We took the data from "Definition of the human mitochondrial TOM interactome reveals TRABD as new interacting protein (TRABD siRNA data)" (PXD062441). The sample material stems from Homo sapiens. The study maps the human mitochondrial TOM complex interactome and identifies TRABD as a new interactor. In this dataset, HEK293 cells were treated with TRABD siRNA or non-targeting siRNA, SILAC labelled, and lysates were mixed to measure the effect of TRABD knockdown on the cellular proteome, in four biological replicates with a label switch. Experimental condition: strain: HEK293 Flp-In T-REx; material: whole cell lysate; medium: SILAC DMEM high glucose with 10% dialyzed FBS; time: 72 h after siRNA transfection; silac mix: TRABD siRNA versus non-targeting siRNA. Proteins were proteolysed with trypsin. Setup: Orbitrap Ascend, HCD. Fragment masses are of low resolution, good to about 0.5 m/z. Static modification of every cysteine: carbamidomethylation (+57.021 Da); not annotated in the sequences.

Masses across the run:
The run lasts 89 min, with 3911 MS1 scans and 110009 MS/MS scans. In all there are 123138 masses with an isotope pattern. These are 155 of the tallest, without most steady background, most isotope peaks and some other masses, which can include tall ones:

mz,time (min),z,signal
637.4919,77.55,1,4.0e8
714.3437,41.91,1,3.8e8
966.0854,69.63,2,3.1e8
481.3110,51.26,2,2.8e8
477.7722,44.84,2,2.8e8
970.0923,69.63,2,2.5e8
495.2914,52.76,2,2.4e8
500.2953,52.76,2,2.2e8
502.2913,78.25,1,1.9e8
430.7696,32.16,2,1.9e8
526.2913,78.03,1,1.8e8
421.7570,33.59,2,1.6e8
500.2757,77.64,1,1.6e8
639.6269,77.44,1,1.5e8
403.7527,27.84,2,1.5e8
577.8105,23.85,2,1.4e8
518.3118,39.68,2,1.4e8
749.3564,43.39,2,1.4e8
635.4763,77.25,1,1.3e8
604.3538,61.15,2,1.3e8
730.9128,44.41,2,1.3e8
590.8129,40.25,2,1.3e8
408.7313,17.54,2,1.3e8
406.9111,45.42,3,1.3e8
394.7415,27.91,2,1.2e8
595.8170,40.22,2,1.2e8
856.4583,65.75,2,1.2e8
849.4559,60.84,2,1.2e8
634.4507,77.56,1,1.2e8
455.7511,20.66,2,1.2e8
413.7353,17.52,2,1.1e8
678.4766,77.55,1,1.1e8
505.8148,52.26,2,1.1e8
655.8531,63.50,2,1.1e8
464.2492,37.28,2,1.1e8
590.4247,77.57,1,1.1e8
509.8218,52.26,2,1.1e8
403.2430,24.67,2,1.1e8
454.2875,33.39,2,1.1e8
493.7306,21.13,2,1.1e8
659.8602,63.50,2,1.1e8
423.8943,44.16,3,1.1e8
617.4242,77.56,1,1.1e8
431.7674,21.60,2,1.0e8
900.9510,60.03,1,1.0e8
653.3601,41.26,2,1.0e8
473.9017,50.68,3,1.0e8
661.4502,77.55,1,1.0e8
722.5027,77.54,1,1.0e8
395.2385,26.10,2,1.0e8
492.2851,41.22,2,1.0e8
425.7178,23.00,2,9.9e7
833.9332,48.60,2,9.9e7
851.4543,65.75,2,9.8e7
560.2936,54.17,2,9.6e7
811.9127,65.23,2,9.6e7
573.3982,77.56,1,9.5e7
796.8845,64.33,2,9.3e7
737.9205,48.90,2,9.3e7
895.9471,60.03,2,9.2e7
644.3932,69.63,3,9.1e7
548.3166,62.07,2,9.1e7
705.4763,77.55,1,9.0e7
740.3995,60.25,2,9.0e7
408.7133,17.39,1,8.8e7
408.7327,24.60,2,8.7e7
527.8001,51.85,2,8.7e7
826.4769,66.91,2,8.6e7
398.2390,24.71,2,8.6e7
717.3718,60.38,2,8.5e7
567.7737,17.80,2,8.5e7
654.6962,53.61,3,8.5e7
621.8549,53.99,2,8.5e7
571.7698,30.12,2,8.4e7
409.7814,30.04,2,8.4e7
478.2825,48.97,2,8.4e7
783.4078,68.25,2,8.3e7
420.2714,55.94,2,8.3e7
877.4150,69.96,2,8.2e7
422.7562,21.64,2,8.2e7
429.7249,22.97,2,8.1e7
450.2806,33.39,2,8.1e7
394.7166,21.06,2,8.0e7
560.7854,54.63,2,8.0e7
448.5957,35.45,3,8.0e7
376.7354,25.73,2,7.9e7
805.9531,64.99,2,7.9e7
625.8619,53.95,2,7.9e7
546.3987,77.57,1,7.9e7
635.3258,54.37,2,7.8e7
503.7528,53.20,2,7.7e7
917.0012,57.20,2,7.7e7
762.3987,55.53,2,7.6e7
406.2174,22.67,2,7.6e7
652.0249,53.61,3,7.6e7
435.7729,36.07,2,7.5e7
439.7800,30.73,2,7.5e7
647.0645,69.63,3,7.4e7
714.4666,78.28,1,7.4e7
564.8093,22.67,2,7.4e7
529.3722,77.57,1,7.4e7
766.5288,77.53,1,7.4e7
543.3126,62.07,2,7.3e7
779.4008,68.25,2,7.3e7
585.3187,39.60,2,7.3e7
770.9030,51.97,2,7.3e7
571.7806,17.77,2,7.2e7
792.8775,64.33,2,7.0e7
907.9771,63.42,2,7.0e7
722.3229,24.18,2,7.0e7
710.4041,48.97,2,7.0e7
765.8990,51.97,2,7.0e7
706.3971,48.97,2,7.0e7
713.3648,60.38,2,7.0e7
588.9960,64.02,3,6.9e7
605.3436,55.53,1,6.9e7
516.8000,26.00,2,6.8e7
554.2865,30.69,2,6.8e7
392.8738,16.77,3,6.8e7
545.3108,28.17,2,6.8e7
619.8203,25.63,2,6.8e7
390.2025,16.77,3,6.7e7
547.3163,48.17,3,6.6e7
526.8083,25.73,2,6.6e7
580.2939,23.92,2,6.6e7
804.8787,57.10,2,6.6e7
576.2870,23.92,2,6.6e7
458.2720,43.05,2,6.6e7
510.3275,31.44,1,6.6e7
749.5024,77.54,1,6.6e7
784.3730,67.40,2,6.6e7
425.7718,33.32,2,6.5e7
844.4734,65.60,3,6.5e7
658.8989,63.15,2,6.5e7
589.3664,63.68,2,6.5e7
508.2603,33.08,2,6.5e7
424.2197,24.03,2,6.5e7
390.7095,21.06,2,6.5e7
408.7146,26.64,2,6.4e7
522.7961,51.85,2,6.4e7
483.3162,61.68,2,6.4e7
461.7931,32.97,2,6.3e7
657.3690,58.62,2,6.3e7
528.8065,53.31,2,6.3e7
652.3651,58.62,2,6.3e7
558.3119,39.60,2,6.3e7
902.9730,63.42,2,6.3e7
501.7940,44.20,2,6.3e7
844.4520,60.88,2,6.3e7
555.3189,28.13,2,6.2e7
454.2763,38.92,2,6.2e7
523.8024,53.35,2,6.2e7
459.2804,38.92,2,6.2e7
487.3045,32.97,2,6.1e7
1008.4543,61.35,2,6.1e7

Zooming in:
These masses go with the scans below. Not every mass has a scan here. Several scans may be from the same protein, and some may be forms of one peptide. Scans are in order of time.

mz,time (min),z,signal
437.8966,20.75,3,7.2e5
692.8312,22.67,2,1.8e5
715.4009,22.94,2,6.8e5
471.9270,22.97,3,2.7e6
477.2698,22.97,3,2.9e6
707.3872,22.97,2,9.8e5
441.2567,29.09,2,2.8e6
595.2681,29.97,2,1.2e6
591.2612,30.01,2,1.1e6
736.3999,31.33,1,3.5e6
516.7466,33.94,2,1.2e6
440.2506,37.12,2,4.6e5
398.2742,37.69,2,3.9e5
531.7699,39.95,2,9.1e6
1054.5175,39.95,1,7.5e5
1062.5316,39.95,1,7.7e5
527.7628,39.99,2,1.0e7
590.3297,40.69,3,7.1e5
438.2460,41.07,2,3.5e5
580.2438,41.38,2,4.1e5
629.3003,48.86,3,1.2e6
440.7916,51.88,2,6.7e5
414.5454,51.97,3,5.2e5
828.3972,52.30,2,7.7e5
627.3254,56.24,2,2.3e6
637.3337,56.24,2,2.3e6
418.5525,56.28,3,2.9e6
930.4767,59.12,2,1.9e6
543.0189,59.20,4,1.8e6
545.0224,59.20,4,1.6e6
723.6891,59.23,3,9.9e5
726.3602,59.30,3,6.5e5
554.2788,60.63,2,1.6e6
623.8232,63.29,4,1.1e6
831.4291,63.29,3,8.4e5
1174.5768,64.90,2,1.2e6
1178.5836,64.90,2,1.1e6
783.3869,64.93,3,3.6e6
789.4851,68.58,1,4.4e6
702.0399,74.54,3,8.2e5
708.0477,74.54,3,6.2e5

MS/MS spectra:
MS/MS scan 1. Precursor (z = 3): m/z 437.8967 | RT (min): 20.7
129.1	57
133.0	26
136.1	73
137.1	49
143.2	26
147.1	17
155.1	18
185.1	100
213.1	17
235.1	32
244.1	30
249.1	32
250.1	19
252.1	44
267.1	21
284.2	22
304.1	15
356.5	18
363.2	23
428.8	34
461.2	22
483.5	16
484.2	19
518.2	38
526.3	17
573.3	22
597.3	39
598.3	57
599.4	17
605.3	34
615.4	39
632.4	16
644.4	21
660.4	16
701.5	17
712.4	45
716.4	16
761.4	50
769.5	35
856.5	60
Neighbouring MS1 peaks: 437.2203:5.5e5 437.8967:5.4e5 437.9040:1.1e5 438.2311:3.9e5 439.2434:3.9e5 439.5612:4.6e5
Best hit: LVDQSGPPHEPK(+8), probability 99%
From: Double-stranded RNA-specific adenosine deaminase (ADAR, P55265)
Matched peaks: 155.1 = y(1) | 252.1 = y(2) | 518.2 = y(4) | 615.4 = y(5) | 712.4 = y(6) | 769.5 = y(7) | 856.5 = y(8) | 428.8 = y(8)^2 | 213.1 = b(2) | 363.2 = y(3)-18 | 526.3 = b(5)-17 | 185.1 = a(2)

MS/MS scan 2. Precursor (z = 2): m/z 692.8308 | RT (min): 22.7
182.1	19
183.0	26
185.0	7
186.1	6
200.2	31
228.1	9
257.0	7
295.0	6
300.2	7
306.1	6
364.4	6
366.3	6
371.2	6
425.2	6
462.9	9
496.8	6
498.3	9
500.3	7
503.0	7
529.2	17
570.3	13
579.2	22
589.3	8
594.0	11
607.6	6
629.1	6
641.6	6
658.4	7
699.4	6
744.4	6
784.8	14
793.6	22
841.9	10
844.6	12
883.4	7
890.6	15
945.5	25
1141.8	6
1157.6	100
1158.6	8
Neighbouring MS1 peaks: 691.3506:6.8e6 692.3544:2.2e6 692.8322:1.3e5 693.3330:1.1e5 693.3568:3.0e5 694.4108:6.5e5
Best hit: QVPDTSVQETDR(+10), probability 99%
From: ER membrane protein complex subunit 4 (EMC4, Q5J8M3)
Matched peaks: 185.0 = y(1) | 300.2 = y(2) | 658.4 = y(5) | 844.6 = y(7) | 945.5 = y(8) | 1157.6 = y(10) | 579.2 = y(10)^2 | 629.1 = y(11)^2 | 228.1 = b(2) | 570.3 = y(10)-18^2 | 200.2 = a(2) | 699.4 = a(7) | 1158.6 = y(10) 13C

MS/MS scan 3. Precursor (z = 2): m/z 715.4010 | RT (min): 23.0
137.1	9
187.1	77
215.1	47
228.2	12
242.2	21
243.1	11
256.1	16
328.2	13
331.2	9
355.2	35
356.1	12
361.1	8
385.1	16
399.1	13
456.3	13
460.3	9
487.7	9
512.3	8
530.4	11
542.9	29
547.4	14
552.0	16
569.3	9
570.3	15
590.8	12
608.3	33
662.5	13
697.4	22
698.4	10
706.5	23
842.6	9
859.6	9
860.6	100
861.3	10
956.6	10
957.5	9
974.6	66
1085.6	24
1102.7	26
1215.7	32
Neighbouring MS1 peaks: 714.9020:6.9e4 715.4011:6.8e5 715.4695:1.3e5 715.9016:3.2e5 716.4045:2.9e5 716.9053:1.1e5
Best hit: TIIQNPTDQQK(+8)K(+8), probability 99%
From: Proliferation-associated protein 2G4 (PA2G4, Q9UQ80)
Matched peaks: 547.4 = y(4) | 662.5 = y(5) | 860.6 = y(7) | 974.6 = y(8) | 487.7 = y(8)^2 | 1102.7 = y(9) | 552.0 = y(9)^2 | 1215.7 = y(10) | 608.3 = y(10)^2 | 215.1 = b(2) | 328.2 = b(3) | 456.3 = b(4) | 570.3 = b(5) | 137.1 = y(1)-18 | 530.4 = y(4)-17 | 842.6 = y(7)-18 | 956.6 = y(8)-18 | 1085.6 = y(9)-17 | 542.9 = y(9)-18^2 | 187.1 = a(2) | 706.5 = precursor-18^2

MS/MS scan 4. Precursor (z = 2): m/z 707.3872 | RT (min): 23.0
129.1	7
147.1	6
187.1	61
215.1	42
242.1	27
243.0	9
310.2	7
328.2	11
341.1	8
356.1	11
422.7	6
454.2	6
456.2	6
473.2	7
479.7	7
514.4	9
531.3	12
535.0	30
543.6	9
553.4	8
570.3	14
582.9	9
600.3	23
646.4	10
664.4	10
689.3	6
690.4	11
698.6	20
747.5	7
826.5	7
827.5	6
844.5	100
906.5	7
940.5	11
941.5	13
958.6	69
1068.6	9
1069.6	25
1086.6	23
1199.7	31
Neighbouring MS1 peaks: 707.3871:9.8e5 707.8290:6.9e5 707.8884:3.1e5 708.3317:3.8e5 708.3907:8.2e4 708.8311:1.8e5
Compared with scan 3, this peptide measures about 16.03 Da lighter. Shared peaks include scan 3's b(2), b(3), b(4) and b(5). Moved by the same mass, divided by the ion's charge: that scan's y(4) to 531.3, y(5) to 646.4, y(7) to 844.5, y(8) to 958.6, y(8)^2 to 479.7.
Best hit: TIIQNPTDQQKK, probability 99%
From: Proliferation-associated protein 2G4 (PA2G4, Q9UQ80)
Matched peaks: 147.1 = y(1) | 531.3 = y(4) | 646.4 = y(5) | 747.5 = y(6) | 844.5 = y(7) | 422.7 = y(7)^2 | 958.6 = y(8) | 479.7 = y(8)^2 | 1086.6 = y(9) | 543.6 = y(9)^2 | 1199.7 = y(10) | 600.3 = y(10)^2 | 215.1 = b(2) | 328.2 = b(3) | 456.2 = b(4) | 570.3 = b(5) | 129.1 = y(1)-18 | 514.4 = y(4)-17 | 826.5 = y(7)-18 | 940.5 = y(8)-18 | 941.5 = y(8)-17 | 1068.6 = y(9)-18 | 1069.6 = y(9)-17 | 310.2 = b(3)-18 | 553.4 = b(5)-17 | 187.1 = a(2) | 698.6 = precursor-18^2

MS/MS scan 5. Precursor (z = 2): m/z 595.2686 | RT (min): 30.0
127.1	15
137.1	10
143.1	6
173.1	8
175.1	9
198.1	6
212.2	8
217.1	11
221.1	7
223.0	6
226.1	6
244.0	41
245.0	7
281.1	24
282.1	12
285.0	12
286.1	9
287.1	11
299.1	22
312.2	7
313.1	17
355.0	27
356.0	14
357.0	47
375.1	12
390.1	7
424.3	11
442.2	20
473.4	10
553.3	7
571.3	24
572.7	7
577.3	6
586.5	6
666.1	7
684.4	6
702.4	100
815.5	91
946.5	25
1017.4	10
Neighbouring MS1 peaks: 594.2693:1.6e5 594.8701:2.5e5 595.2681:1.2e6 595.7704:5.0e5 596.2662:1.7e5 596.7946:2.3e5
Best hit: GDAMIMEETGK(+8), probability 99%
From: Proliferation-associated protein 2G4 (PA2G4, Q9UQ80)
Matched peaks: 212.2 = y(2) | 313.1 = y(3) | 442.2 = y(4) | 571.3 = y(5) | 702.4 = y(6) | 815.5 = y(7) | 946.5 = y(8) | 1017.4 = y(9) | 173.1 = b(2) | 244.0 = b(3) | 375.1 = b(4) | 137.1 = y(1)-18 | 424.3 = y(4)-18 | 553.3 = y(5)-18 | 684.4 = y(6)-18 | 226.1 = b(3)-18 | 357.0 = b(4)-18 | 586.5 = precursor-18^2

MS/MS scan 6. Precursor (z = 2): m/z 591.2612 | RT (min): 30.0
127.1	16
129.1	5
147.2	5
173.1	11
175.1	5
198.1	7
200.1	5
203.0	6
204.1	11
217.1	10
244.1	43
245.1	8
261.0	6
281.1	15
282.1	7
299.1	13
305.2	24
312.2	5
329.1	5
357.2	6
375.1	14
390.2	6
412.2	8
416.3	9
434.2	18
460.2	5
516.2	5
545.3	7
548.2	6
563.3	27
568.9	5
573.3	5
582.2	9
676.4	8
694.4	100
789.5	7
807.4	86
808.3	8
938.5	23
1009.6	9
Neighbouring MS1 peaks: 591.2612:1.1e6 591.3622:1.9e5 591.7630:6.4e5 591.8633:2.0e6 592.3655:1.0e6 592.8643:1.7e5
Relative to scan 5, the neutral mass is about 8.01 Da lighter. The peaks in common include that scan's b(2), b(3) and b(4). Moved by the same mass: that scan's y(2) to 204.1, y(3) to 305.2, y(4) to 434.2, y(5) to 563.3, y(6) to 694.4.
Best hit: GDAMIMEETGK, probability 99%
From: Proliferation-associated protein 2G4 (PA2G4, Q9UQ80)
Matched peaks: 147.2 = y(1) | 204.1 = y(2) | 305.2 = y(3) | 434.2 = y(4) | 563.3 = y(5) | 694.4 = y(6) | 807.4 = y(7) | 938.5 = y(8) | 1009.6 = y(9) | 173.1 = b(2) | 244.1 = b(3) | 375.1 = b(4) | 129.1 = y(1)-18 | 416.3 = y(4)-18 | 545.3 = y(5)-18 | 676.4 = y(6)-18 | 789.5 = y(7)-18 | 357.2 = b(4)-18 | 460.2 = a(5) | 582.2 = precursor-18^2 | 808.3 = y(7) 13C

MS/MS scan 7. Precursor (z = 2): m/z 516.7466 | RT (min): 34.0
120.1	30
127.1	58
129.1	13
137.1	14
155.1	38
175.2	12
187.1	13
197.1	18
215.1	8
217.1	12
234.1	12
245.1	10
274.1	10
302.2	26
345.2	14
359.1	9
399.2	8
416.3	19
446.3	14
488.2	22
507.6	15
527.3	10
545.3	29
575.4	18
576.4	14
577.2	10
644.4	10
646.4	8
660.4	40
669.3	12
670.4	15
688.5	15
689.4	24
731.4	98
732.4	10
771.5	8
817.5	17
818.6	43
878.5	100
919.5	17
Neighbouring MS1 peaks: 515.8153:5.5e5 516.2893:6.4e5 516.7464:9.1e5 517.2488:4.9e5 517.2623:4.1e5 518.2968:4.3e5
Best hit: GPFADENFK(+8), probability 99%
From: Peptidyl-prolyl cis-trans isomerase H (PPIH, O43447)
Matched peaks: 416.3 = y(3) | 545.3 = y(4) | 660.4 = y(5) | 731.4 = y(6) | 878.5 = y(7) | 488.2 = b(5) | 399.2 = y(3)-17 | 527.3 = y(4)-18 | 127.1 = a(2) | 274.1 = a(3) | 137.1 = b(2)-18 or y(1)-18 | 155.1 = b(2) or y(1) | 302.2 = b(3) or y(2) | 507.6 = precursor-18^2 | 120.1 = Imm-F | 732.4 = y(6) 13C

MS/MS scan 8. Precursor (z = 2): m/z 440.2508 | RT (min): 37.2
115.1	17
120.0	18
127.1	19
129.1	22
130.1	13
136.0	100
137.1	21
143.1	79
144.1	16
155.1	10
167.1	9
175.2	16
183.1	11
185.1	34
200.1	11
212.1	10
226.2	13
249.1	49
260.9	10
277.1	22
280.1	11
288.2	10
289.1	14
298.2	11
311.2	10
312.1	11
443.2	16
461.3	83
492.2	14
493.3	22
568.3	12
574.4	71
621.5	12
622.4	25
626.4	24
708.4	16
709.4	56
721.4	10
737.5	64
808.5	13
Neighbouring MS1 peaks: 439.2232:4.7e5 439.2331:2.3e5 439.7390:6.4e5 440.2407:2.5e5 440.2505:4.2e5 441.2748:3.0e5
Best hit: AAYIYIR(+10), probability 99%
From: NADH dehydrogenase [ubiquinone] flavoprotein 1, mitochondrial (NDUFV1, P49821)
Matched peaks: 185.1 = y(1) | 298.2 = y(2) | 461.3 = y(3) | 574.4 = y(4) | 737.5 = y(5) | 808.5 = y(6) | 143.1 = b(2) | 167.1 = y(1)-18 | 443.2 = y(3)-18 | 115.1 = a(2) | 136.0 = Imm-Y

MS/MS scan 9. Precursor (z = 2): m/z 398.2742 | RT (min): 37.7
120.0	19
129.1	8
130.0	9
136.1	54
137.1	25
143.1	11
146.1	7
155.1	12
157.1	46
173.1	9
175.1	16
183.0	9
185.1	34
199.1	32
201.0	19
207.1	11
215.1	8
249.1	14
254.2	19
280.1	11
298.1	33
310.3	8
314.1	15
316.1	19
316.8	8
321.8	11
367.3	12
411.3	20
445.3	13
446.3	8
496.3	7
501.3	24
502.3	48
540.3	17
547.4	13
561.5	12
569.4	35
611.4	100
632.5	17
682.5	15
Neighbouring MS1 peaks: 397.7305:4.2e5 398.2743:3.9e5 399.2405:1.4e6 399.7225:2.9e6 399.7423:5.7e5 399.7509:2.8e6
Best hit: LITTLVK(+8), probability 45%; or LLTTLVK(+8), probability 45%
Mass alone cannot separate the I and L versions.
From: Nucleoporin NUP188 (NUP188, Q5SRE5) (or a close relative)
Matched peaks (top candidate): 155.1 = y(1) | 254.2 = y(2) | 367.3 = y(3) | 569.4 = y(5) | 682.5 = y(6) | 310.3 = b(3)-18 | 411.3 = b(4)-18 | 199.1 = a(2)

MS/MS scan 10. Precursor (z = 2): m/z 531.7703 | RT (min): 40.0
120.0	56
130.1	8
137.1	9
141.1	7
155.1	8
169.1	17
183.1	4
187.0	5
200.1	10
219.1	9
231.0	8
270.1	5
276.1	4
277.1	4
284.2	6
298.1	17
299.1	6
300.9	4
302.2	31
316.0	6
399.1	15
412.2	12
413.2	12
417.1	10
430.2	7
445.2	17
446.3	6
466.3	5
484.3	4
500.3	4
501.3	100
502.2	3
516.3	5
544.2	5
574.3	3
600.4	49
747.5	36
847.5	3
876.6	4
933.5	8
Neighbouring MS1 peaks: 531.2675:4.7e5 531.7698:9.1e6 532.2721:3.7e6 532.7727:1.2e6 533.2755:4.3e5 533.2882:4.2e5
Best hit: EGEFVAQFK(+8), probability 99%
From: Proliferation-associated protein 2G4 (PA2G4, Q9UQ80)
Matched peaks: 155.1 = y(1) | 302.2 = y(2) | 430.2 = y(3) | 501.3 = y(4) | 600.4 = y(5) | 747.5 = y(6) | 876.6 = y(7) | 933.5 = y(8) | 187.0 = b(2) | 316.0 = b(3) | 137.1 = y(1)-18 | 284.2 = y(2)-18 | 412.2 = y(3)-18 | 413.2 = y(3)-17 | 484.3 = y(4)-17 | 169.1 = b(2)-18 | 298.1 = b(3)-18 | 445.2 = b(4)-18 | 544.2 = b(5)-18 | 120.0 = Imm-F | 446.3 = b(4)-18 13C | 502.2 = y(4) 13C

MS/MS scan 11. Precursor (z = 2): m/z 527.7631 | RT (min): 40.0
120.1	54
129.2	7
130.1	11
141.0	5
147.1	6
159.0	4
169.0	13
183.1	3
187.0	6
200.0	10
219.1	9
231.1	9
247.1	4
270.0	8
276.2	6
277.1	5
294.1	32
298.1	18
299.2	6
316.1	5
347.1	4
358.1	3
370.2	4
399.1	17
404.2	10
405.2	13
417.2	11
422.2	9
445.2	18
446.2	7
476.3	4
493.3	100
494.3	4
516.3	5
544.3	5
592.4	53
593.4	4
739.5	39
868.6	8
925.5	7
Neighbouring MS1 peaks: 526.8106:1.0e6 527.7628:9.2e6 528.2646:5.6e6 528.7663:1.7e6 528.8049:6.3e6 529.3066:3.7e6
Against scan 10, the neutral mass is about 8.01 Da lighter. Recurring here: that scan's b(2) and b(3). Moved by the same mass: scan 10's y(1) to 147.1, y(2) to 294.1, y(3) to 422.2, y(4) to 493.3, y(5) to 592.4.
Best hit: EGEFVAQFK, probability 99%
From: Proliferation-associated protein 2G4 (PA2G4, Q9UQ80)
Matched peaks: 147.1 = y(1) | 294.1 = y(2) | 422.2 = y(3) | 493.3 = y(4) | 247.1 = y(4)^2 | 592.4 = y(5) | 739.5 = y(6) | 370.2 = y(6)^2 | 868.6 = y(7) | 925.5 = y(8) | 187.0 = b(2) | 316.1 = b(3) | 129.2 = y(1)-18 | 130.1 = y(1)-17 | 276.2 = y(2)-18 | 404.2 = y(3)-18 | 405.2 = y(3)-17 | 476.3 = y(4)-17 | 169.0 = b(2)-18 | 298.1 = b(3)-18 | 445.2 = b(4)-18 | 544.3 = b(5)-18 | 159.0 = a(2) | 120.1 = Imm-F | 446.2 = b(4)-18 13C | 494.3 = y(4) 13C | 593.4 = y(5) 13C

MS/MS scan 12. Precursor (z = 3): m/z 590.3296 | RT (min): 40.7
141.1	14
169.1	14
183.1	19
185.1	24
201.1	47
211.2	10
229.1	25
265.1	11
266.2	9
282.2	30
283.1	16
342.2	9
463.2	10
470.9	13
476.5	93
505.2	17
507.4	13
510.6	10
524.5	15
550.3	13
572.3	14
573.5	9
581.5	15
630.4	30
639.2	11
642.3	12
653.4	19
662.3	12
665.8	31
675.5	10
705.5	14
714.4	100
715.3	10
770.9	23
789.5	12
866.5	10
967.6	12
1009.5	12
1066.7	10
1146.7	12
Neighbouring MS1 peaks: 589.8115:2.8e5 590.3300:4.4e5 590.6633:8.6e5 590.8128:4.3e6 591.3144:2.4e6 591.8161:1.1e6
Best hit: EVLPALENNK(+8)EQIQK(+8), probability 99%
From: Prefoldin subunit 2 (PFDN2, Q9UHV9)
Matched peaks: 524.5 = y(4) | 653.4 = y(5) | 789.5 = y(6) | 1146.7 = y(9) | 630.4 = y(10)^2 | 665.8 = y(11)^2 | 714.4 = y(12)^2 | 770.9 = y(13)^2 | 229.1 = b(2) | 342.2 = b(3) | 866.5 = b(8) | 507.4 = y(4)-17 | 705.5 = y(12)-18^2 | 211.2 = b(2)-18 | 201.1 = a(2)

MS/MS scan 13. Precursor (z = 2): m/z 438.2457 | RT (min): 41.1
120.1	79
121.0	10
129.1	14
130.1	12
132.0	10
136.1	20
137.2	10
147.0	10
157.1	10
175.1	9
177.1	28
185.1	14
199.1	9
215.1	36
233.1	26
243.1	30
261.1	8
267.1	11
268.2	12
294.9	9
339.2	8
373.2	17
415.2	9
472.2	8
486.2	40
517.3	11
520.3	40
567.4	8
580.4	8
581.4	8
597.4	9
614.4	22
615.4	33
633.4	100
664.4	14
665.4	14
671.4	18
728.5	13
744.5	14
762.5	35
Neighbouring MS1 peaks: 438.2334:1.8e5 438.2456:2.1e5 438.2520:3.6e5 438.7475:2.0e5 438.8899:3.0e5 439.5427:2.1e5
Best hit: LELFTSR(+10), probability 99%
From: Cohesin subunit SA-2 (STAG2, Q8N3U4) (or a close relative)
Matched peaks: 185.1 = y(1) | 373.2 = y(3) | 520.3 = y(4) | 633.4 = y(5) | 762.5 = y(6) | 243.1 = b(2) | 215.1 = a(2) | 120.1 = Imm-F

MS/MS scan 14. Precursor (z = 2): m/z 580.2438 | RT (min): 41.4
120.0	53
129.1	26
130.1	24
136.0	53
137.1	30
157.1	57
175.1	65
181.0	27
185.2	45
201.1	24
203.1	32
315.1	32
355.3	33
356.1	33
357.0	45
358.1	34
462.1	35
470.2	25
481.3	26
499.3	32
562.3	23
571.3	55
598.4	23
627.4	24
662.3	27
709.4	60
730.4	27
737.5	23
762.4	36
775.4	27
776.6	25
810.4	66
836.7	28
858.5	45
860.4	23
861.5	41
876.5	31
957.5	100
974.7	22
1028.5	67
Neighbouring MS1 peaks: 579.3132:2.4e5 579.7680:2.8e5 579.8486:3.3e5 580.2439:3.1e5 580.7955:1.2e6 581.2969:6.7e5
Best hit: MAFTCSFCK(+8), probability 99%
From: DBIRD complex subunit ZNF326 (ZNF326, Q5BKZ1)
Matched peaks: 315.1 = y(2) | 462.1 = y(3) | 709.4 = y(5) | 355.3 = y(5)^2 | 810.4 = y(6) | 957.5 = y(7) | 1028.5 = y(8) | 203.1 = b(2) | 185.2 = b(2)-18 | 175.1 = a(2) | 571.3 = precursor-18^2 | 120.0 = Imm-F

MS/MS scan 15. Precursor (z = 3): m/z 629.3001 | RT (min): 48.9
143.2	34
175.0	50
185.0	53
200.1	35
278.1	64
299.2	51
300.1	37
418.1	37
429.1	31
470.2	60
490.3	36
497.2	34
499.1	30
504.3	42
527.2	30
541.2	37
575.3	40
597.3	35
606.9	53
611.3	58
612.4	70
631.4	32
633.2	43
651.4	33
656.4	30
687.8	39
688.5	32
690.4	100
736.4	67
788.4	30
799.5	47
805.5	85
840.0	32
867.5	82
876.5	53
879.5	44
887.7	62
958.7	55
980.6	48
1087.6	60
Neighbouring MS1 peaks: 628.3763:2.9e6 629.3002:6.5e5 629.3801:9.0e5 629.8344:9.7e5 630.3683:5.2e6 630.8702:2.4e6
Best hit: SK(+8)PGAAMVEMADGYAVDR(+10), probability 99%
From: Heterogeneous nuclear ribonucleoprotein L (HNRNPL, P14866)
Matched peaks: 185.0 = y(1) | 470.2 = y(4) | 633.2 = y(5) | 690.4 = y(6) | 805.5 = y(7) | 876.5 = y(8) | 504.3 = y(9)^2 | 651.4 = b(7) | 879.5 = b(9) | 541.2 = b(11)^2

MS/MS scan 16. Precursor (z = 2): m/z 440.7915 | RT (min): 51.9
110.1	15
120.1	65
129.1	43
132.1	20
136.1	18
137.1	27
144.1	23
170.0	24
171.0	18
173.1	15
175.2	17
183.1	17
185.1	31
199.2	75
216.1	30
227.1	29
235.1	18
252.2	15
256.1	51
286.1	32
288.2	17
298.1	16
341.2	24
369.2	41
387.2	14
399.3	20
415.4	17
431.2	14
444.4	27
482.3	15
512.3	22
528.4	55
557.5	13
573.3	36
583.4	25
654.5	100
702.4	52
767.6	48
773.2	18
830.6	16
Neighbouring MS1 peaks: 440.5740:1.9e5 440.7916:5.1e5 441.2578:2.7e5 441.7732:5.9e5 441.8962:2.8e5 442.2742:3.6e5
Best hit: ILAAIIMK(+8), probability 99%
From: Double-stranded RNA-specific adenosine deaminase (ADAR, P55265)
Matched peaks: 286.1 = y(2) | 399.3 = y(3) | 512.3 = y(4) | 583.4 = y(5) | 654.5 = y(6) | 767.6 = y(7) | 227.1 = b(2) | 298.1 = b(3) | 369.2 = b(4) | 482.3 = b(5) | 137.1 = y(1)-18 | 199.2 = a(2) | 341.2 = a(4)

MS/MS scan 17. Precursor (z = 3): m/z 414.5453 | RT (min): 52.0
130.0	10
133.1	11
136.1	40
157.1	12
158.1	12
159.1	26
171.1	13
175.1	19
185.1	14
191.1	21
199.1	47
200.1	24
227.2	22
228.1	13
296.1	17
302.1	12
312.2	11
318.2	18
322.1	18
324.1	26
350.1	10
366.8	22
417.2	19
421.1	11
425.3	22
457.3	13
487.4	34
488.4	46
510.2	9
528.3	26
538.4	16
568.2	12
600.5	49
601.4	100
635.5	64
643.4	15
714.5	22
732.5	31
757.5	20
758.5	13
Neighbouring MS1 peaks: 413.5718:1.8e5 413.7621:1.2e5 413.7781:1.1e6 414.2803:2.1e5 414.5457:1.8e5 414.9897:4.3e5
Best hit: YWCPPLLHR, probability 99%
From: Nucleoporin NUP188 (NUP188, Q5SRE5)
Matched peaks: 175.1 = y(1) | 312.2 = y(2) | 425.3 = y(3) | 538.4 = y(4) | 635.5 = y(5) | 318.2 = y(5)^2 | 732.5 = y(6) | 366.8 = y(6)^2 | 350.1 = b(2) | 510.2 = b(3) | 322.1 = a(2) | 136.1 = Imm-Y | 159.1 = Imm-W

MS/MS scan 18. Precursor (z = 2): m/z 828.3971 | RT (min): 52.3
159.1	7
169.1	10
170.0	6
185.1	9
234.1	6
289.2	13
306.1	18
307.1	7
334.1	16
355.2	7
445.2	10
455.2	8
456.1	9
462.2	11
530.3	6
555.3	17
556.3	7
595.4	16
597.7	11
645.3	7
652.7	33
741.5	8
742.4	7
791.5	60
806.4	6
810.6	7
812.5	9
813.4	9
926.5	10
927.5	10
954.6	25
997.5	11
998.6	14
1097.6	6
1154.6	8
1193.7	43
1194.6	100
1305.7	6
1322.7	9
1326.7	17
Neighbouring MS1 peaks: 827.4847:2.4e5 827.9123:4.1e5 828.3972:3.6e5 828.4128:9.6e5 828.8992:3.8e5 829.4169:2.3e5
Best hit: GSGQGDSLYPVGYLDK, probability 90%
From: ER membrane protein complex subunit 4 (EMC4, Q5J8M3)
Matched peaks: 595.4 = y(5) | 791.5 = y(7) | 954.6 = y(8) | 1154.6 = y(10) | 1326.7 = y(12) | 185.1 = b(3)-17

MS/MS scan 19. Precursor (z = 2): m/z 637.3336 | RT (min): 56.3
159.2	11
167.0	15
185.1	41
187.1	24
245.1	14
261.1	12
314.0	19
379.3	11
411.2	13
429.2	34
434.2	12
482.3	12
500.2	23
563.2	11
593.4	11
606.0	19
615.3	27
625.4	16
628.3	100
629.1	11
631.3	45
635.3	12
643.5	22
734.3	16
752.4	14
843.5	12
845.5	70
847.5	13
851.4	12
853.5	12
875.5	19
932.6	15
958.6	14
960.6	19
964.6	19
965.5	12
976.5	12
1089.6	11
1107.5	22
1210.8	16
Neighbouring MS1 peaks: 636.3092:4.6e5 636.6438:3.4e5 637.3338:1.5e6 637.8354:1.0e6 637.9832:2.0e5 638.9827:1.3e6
Best hit: R(+10)FDAMPFTLR(+10), probability 99%
From: Proliferation-associated protein 2G4 (PA2G4, Q9UQ80)
Matched peaks: 185.1 = y(1) | 643.5 = y(5) | 845.5 = y(7) | 960.6 = y(8) | 1107.5 = y(9) | 314.0 = b(2) | 429.2 = b(3) | 500.2 = b(4) | 631.3 = b(5) | 875.5 = b(7) | 976.5 = b(8) | 1089.6 = b(9) | 167.0 = y(1)-18 | 625.4 = y(5)-18 | 411.2 = b(3)-18 | 482.3 = b(4)-18 | 958.6 = b(8)-18 | 628.3 = precursor-18^2

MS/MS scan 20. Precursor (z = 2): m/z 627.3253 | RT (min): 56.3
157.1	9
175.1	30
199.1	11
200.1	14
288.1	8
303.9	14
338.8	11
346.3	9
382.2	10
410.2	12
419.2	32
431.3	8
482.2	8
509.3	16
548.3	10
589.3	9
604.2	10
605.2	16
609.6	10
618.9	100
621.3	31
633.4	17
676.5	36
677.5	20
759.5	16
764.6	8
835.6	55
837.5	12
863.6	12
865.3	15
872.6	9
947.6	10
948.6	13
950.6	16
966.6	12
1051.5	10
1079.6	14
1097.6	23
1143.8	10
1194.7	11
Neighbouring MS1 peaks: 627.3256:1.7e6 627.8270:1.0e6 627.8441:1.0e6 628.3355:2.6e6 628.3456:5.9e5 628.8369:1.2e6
Best hit: RFDAMPFTLR, probability 99%
From: Proliferation-associated protein 2G4 (PA2G4, Q9UQ80)
Matched peaks: 175.1 = y(1) | 288.1 = y(2) | 633.4 = y(5) | 764.6 = y(6) | 835.6 = y(7) | 950.6 = y(8) | 1097.6 = y(9) | 419.2 = b(3) | 621.3 = b(5) | 865.3 = b(7) | 966.6 = b(8) | 1079.6 = b(9) | 157.1 = y(1)-18 | 604.2 = b(5)-17 | 948.6 = b(8)-18 | 1051.5 = a(9)

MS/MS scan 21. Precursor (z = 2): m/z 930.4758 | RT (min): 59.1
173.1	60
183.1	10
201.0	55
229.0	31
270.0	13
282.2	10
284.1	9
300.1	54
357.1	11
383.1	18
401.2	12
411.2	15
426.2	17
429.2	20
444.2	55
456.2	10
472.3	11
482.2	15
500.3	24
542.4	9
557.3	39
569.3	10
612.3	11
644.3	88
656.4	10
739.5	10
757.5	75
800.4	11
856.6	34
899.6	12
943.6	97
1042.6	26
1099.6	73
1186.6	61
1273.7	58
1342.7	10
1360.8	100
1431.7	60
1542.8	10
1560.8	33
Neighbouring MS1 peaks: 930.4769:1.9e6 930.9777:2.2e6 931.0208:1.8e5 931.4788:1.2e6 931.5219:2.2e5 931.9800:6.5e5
Best hit: SLVEASSSGVSVLSLCEK(+8), probability 99%
From: Proliferation-associated protein 2G4 (PA2G4, Q9UQ80)
Matched peaks: 284.1 = y(2) | 444.2 = y(3) | 557.3 = y(4) | 644.3 = y(5) | 757.5 = y(6) | 856.6 = y(7) | 943.6 = y(8) | 1042.6 = y(9) | 1099.6 = y(10) | 1186.6 = y(11) | 1273.7 = y(12) | 1360.8 = y(13) | 1431.7 = y(14) | 1560.8 = y(15) | 201.0 = b(2) | 300.1 = b(3) | 429.2 = b(4) | 500.3 = b(5) | 426.2 = y(3)-18 | 739.5 = y(6)-18 | 1342.7 = y(13)-18 | 1542.8 = y(15)-18 | 183.1 = b(2)-18 | 282.2 = b(3)-18 | 411.2 = b(4)-18 | 482.2 = b(5)-18 | 569.3 = b(6)-18 | 656.4 = b(7)-18 | 800.4 = b(9)-18 | 899.6 = b(10)-18 | 173.1 = a(2) | 401.2 = a(4) | 472.3 = a(5)

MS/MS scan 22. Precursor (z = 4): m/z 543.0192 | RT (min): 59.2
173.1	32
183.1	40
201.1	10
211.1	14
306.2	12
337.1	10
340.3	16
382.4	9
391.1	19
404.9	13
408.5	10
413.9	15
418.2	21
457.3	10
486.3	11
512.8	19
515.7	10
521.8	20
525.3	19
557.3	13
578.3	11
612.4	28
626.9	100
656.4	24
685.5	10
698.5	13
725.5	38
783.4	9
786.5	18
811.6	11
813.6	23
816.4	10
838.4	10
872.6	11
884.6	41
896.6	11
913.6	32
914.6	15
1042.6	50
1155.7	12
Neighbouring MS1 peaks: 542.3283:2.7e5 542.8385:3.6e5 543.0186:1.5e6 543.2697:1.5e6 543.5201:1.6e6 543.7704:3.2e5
Best hit: VAHSFNCTPIEGMLSHQLK, probability 99%
From: Proliferation-associated protein 2G4 (PA2G4, Q9UQ80)
Matched peaks: 525.3 = y(4) | 612.4 = y(5) | 725.5 = y(6) | 913.6 = y(8) | 457.3 = y(8)^2 | 1042.6 = y(9) | 521.8 = y(9)^2 | 1155.7 = y(10) | 578.3 = y(10)^2 | 626.9 = y(11)^2 | 656.4 = b(6) | 816.4 = b(7) | 838.4 = y(7)-18 | 896.6 = y(8)-17 | 512.8 = y(9)-18^2 | 914.6 = y(8) 13C

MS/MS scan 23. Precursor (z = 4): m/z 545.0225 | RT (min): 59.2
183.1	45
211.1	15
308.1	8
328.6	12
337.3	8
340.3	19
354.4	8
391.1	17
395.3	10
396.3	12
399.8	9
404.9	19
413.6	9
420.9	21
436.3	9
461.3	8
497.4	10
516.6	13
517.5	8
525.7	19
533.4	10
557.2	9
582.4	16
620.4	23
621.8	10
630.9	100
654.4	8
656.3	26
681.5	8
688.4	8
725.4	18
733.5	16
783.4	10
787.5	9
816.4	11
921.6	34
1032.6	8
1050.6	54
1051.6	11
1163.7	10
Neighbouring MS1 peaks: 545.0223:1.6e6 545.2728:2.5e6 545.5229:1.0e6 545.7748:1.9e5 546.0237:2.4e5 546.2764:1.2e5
Relative to scan 22, this peptide measures about 8.01 Da heavier. The peaks in common include scan 22's b(6) and b(7). Shifted by that mass, divided by the ion's charge: that scan's y(4) to 533.4, y(5) to 620.4, y(6) to 733.5, y(8) to 921.6, y(8)^2 to 461.3.
Best hit: VAHSFNCTPIEGMLSHQLK(+8), probability 99%
From: Proliferation-associated protein 2G4 (PA2G4, Q9UQ80)
Matched peaks: 396.3 = y(3) | 533.4 = y(4) | 620.4 = y(5) | 733.5 = y(6) | 921.6 = y(8) | 461.3 = y(8)^2 | 1050.6 = y(9) | 525.7 = y(9)^2 | 1163.7 = y(10) | 582.4 = y(10)^2 | 630.9 = y(11)^2 | 420.9 = y(11)^3 | 681.5 = y(12)^2 | 308.1 = b(3) | 395.3 = b(4) | 656.3 = b(6) | 328.6 = b(6)^2 | 816.4 = b(7) | 1032.6 = y(9)-18 | 1051.6 = y(9) 13C

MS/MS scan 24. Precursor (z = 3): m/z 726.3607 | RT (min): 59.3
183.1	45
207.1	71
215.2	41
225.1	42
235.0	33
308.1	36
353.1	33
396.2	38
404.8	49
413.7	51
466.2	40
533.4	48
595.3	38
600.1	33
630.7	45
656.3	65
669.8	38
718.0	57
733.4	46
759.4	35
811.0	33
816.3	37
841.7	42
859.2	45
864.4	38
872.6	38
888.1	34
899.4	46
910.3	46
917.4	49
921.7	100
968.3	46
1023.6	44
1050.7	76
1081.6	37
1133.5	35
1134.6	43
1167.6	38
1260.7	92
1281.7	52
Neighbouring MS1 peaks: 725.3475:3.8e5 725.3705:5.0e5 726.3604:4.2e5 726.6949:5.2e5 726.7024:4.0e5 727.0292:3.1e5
The same neutral mass as scan 23, in a different charge state and at about the same time. Recurring here: scan 23's b(6), b(7), y(3), y(4), y(6), y(8), y(9) and y(11)^2.
Best hit: VAHSFNCTPIEGMLSHQLK(+8), probability 99%
From: Proliferation-associated protein 2G4 (PA2G4, Q9UQ80)
Matched peaks: 396.2 = y(3) | 533.4 = y(4) | 733.4 = y(6) | 864.4 = y(7) | 921.7 = y(8) | 1050.7 = y(9) | 1260.7 = y(11) | 630.7 = y(11)^2 | 669.8 = y(17)^3 | 308.1 = b(3) | 656.3 = b(6) | 816.3 = b(7) | 917.4 = b(8)

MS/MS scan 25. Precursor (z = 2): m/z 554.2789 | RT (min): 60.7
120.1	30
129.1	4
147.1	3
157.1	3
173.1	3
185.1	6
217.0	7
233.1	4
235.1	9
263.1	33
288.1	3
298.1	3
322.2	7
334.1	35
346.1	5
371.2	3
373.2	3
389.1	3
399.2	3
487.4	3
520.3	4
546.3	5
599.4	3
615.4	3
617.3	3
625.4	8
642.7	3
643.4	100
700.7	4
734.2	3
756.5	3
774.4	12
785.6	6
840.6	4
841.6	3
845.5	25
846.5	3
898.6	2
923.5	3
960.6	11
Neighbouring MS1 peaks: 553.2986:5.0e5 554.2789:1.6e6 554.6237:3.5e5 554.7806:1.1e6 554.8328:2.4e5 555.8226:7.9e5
Against scan 19, this peptide measures about 166.11 Da lighter. Recurring here: that scan's y(1), y(5), y(7) and y(8). Moved by the same mass: scan 19's b(3) to 263.1 (b(2) here), b(4) to 334.1 (b(3) here), b(9) to 923.5 (b(8) here).
Best hit: FDAMPFTLR(+10), probability 99%
From: Proliferation-associated protein 2G4 (PA2G4, Q9UQ80)
Matched peaks: 185.1 = y(1) | 298.1 = y(2) | 399.2 = y(3) | 546.3 = y(4) | 643.4 = y(5) | 322.2 = y(5)^2 | 774.4 = y(6) | 845.5 = y(7) | 960.6 = y(8) | 263.1 = b(2) | 334.1 = b(3) | 923.5 = b(8) | 625.4 = y(5)-18 | 756.5 = y(6)-18 | 235.1 = a(2) | 846.5 = y(7) 13C

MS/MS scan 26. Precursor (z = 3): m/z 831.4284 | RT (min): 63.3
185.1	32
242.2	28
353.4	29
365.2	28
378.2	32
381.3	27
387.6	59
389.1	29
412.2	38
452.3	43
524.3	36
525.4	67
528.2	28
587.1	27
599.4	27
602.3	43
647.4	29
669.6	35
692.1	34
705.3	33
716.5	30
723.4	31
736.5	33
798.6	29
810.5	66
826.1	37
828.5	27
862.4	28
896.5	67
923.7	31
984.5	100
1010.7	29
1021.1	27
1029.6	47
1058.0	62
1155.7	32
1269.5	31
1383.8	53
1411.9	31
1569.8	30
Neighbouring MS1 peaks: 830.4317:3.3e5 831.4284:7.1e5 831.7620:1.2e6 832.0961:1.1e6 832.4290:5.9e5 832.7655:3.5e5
Best hit: K(+8)GIAFPTSISVNNCVCHFSPLK(+8), probability 99%
From: Proliferation-associated protein 2G4 (PA2G4, Q9UQ80)
Matched peaks: 365.2 = y(3) | 452.3 = y(4) | 599.4 = y(5) | 736.5 = y(6) | 896.5 = y(7) | 1155.7 = y(9) | 1269.5 = y(10) | 1383.8 = y(11) | 692.1 = y(11)^2 | 1569.8 = y(13) | 524.3 = y(13)^3 | 984.5 = y(17)^2 | 1058.0 = y(18)^2 | 378.2 = b(4) | 525.4 = b(5) | 723.4 = b(7) | 810.5 = b(8) | 923.7 = b(9) | 1010.7 = b(10) | 669.6 = b(13)^2 | 1021.1 = b(18)^2 | 353.4 = b(7)-18^2

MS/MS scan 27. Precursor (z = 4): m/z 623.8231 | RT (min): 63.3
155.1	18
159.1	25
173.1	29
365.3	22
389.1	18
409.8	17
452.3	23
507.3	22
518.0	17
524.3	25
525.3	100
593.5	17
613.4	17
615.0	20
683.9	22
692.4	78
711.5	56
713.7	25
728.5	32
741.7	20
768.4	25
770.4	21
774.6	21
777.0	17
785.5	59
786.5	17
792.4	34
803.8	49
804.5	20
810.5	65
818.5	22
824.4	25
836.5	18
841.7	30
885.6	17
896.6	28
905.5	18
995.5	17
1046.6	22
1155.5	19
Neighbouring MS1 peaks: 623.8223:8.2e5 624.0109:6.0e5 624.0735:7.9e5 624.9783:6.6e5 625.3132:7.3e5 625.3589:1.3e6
The same neutral mass as scan 26, at another charge and at about the same time. Recurring here: scan 26's b(5), b(8), y(3), y(4), y(7), y(9), y(11)^2 and y(13)^3.
Best hit: K(+8)GIAFPTSISVNNCVCHFSPLK(+8), probability 99%
From: Proliferation-associated protein 2G4 (PA2G4, Q9UQ80)
Matched peaks: 155.1 = y(1) | 365.3 = y(3) | 452.3 = y(4) | 896.6 = y(7) | 995.5 = y(8) | 1155.5 = y(9) | 692.4 = y(11)^2 | 785.5 = y(13)^2 | 524.3 = y(13)^3 | 841.7 = y(14)^2 | 885.6 = y(15)^2 | 525.3 = b(5) | 810.5 = b(8) | 507.3 = b(5)-18 | 792.4 = b(8)-18 | 905.5 = b(9)-18

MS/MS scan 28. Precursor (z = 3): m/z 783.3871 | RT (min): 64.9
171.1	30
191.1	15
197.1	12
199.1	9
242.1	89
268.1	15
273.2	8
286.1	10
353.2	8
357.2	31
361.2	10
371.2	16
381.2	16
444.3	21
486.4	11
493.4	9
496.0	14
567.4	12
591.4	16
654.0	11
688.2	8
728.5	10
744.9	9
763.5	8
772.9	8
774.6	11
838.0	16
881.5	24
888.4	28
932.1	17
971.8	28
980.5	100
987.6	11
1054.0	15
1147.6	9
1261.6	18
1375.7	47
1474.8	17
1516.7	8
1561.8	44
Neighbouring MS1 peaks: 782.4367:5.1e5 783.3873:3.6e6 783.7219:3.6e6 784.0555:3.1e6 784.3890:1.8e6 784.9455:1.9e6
Best hit: GIAFPTSISVNNCVCHFSPLK, probability 99%
From: Proliferation-associated protein 2G4 (PA2G4, Q9UQ80)
Matched peaks: 357.2 = y(3) | 444.3 = y(4) | 591.4 = y(5) | 728.5 = y(6) | 888.4 = y(7) | 987.6 = y(8) | 1147.6 = y(9) | 1261.6 = y(10) | 1375.7 = y(11) | 688.2 = y(11)^2 | 1474.8 = y(12) | 1561.8 = y(13) | 838.0 = y(14)^2 | 881.5 = y(15)^2 | 932.1 = y(16)^2 | 980.5 = y(17)^2 | 654.0 = y(17)^3 | 1054.0 = y(18)^2 | 171.1 = b(2) | 242.1 = b(3) | 486.4 = b(5) | 371.2 = b(4)-18 | 361.2 = a(4)

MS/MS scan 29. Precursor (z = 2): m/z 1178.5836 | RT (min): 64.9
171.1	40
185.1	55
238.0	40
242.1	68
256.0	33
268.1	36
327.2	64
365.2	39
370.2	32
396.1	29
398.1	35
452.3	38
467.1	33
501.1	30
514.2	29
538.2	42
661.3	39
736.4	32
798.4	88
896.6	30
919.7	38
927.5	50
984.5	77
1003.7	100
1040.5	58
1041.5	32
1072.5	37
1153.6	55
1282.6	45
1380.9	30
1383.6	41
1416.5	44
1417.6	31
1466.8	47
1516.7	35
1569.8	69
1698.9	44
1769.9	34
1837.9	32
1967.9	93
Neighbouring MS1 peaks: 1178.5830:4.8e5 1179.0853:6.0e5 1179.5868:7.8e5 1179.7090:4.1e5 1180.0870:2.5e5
Against scan 28, the neutral mass is about 8.01 Da heavier. The peaks in common include that scan's b(2) and b(3). Moved by the same mass: scan 28's y(3) to 365.2, y(4) to 452.3, y(6) to 736.4, y(7) to 896.6, y(11) to 1383.6.
Best hit: GIAFPTSISVNNCVCHFSPLK(+8), probability 99%
From: Proliferation-associated protein 2G4 (PA2G4, Q9UQ80)
Matched peaks: 268.1 = y(2) | 365.2 = y(3) | 452.3 = y(4) | 736.4 = y(6) | 896.6 = y(7) | 1383.6 = y(11) | 1569.8 = y(13) | 1769.9 = y(15) | 1967.9 = y(17) | 984.5 = y(17)^2 | 171.1 = b(2) | 242.1 = b(3)

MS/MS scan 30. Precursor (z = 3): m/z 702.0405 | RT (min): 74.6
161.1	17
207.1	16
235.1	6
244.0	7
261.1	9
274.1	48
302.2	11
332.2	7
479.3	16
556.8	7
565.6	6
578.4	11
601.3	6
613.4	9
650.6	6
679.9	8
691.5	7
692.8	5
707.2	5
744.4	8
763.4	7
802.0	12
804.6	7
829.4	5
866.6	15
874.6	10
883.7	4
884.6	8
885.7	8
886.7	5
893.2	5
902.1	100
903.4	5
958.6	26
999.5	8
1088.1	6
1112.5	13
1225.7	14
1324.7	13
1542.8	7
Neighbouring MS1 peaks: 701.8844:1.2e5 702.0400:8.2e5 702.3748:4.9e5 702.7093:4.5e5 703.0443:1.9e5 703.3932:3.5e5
Best hit: MLQEDELRDAVLLVFANK, probability 99%
From: ADP-ribosylation factor 5 (ARF5, P84085)
Matched peaks: 261.1 = y(2) | 332.2 = y(3) | 479.3 = y(4) | 578.4 = y(5) | 691.5 = y(6) | 804.6 = y(7) | 679.9 = y(12)^2 | 744.4 = y(13)^2 | 802.0 = y(14)^2 | 866.6 = y(15)^2 | 601.3 = b(10)^2 | 707.2 = b(12)^2 | 885.7 = y(8)-18 | 1112.5 = b(9)-18 | 556.8 = b(9)-18^2 | 886.7 = y(8)-18 13C

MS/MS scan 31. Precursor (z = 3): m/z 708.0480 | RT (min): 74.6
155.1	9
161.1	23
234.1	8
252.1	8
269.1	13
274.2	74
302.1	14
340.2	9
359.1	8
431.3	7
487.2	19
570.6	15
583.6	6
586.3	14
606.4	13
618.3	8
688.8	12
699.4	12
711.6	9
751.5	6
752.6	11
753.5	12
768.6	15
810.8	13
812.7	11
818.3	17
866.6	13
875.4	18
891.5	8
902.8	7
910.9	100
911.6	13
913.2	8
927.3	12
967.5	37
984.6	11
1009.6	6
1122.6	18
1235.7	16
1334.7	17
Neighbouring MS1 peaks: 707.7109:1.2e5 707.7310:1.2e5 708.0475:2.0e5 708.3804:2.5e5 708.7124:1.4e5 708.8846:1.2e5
Relative to scan 30, this peptide measures about 18.02 Da heavier. Shifted by that mass, divided by the ion's charge: that scan's y(12)^2 to 688.8, y(13)^2 to 753.5, y(14)^2 to 810.8, y(15)^2 to 875.4.
Best hit: MLQEDELR(+10)DAVLLVFANK(+8), probability 99%
From: ADP-ribosylation factor 5 (ARF5, P84085)
Matched peaks: 155.1 = y(1) | 269.1 = y(2) | 340.2 = y(3) | 487.2 = y(4) | 586.3 = y(5) | 699.4 = y(6) | 812.7 = y(7) | 911.6 = y(8) | 688.8 = y(12)^2 | 753.5 = y(13)^2 | 810.8 = y(14)^2 | 875.4 = y(15)^2 | 570.6 = b(9)^2 | 606.4 = b(10)^2 | 818.3 = b(14)^2 | 927.3 = b(16)^2 | 984.6 = b(17)^2 | 252.1 = y(2)-17 | 866.6 = y(15)-18^2

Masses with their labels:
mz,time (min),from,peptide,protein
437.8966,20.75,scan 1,LVDQSGPPHEPK(+8),ADAR
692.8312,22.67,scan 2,QVPDTSVQETDR(+10),EMC4
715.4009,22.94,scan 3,TIIQNPTDQQK(+8)K(+8),PA2G4
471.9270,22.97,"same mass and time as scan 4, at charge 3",TIIQNPTDQQKK,PA2G4
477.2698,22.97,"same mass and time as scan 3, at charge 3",TIIQNPTDQQK(+8)K(+8),PA2G4
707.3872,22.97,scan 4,TIIQNPTDQQKK,PA2G4
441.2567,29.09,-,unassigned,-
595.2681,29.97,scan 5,GDAMIMEETGK(+8),PA2G4
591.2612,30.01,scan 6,GDAMIMEETGK,PA2G4
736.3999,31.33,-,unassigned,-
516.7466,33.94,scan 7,GPFADENFK(+8),PPIH
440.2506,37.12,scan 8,AAYIYIR(+10),NDUFV1
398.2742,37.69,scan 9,LITTLVK(+8) (I or L uncertain),NUP188 (or a close relative)
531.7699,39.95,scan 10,EGEFVAQFK(+8),PA2G4
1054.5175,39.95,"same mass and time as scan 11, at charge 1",EGEFVAQFK,PA2G4
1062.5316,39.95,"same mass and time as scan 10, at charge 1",EGEFVAQFK(+8),PA2G4
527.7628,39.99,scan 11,EGEFVAQFK,PA2G4
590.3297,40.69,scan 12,EVLPALENNK(+8)EQIQK(+8),PFDN2
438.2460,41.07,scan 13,LELFTSR(+10),STAG2 (or a close relative)
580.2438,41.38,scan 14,MAFTCSFCK(+8),ZNF326
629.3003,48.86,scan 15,SK(+8)PGAAMVEMADGYAVDR(+10),HNRNPL
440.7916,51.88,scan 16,ILAAIIMK(+8),ADAR
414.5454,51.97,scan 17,YWCPPLLHR,NUP188
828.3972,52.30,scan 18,GSGQGDSLYPVGYLDK,EMC4
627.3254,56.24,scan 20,RFDAMPFTLR,PA2G4
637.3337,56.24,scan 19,R(+10)FDAMPFTLR(+10),PA2G4
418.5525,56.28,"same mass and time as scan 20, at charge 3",RFDAMPFTLR,PA2G4
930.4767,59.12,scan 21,SLVEASSSGVSVLSLCEK(+8),PA2G4
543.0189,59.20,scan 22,VAHSFNCTPIEGMLSHQLK,PA2G4
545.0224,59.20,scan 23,VAHSFNCTPIEGMLSHQLK(+8),PA2G4
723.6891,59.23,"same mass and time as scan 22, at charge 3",VAHSFNCTPIEGMLSHQLK,PA2G4
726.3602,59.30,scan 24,VAHSFNCTPIEGMLSHQLK(+8),PA2G4
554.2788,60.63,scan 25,FDAMPFTLR(+10),PA2G4
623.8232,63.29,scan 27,K(+8)GIAFPTSISVNNCVCHFSPLK(+8),PA2G4
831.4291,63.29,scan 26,K(+8)GIAFPTSISVNNCVCHFSPLK(+8),PA2G4
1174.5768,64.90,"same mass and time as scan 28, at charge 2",GIAFPTSISVNNCVCHFSPLK,PA2G4
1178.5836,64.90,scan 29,GIAFPTSISVNNCVCHFSPLK(+8),PA2G4
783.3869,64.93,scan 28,GIAFPTSISVNNCVCHFSPLK,PA2G4
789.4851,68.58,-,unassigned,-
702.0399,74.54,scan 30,MLQEDELRDAVLLVFANK,ARF5
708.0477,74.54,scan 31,MLQEDELR(+10)DAVLLVFANK(+8),ARF5

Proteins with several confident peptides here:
- Scans 1 and 16: 2 peptides of Double-stranded RNA-specific adenosine deaminase (ADAR, P55265). These scans cover residues 746-757 and 868-875 of its 1226 residues.
- Scans 2 and 18: 2 peptides of ER membrane protein complex subunit 4 (EMC4, Q5J8M3). These scans cover residues 35-62 of its 183 residues.
- Scans 3, 4, 5, 6, 10, 11, 19, 20, 21, 22, 23, 24, 25, 26, 27, 28 and 29: 9 peptides of Proliferation-associated protein 2G4 (PA2G4, Q9UQ80). These scans cover residues 34-62, 72-93, 173-191, 200-211, 272-281 and 312-320 of its 394 residues.
- Scans 9 and 17: 2 peptides of Nucleoporin NUP188 (NUP188, Q5SRE5). These scans cover residues 686-692 and 974-982 of its 1749 residues. 1 of the peptides could also come from a close relative.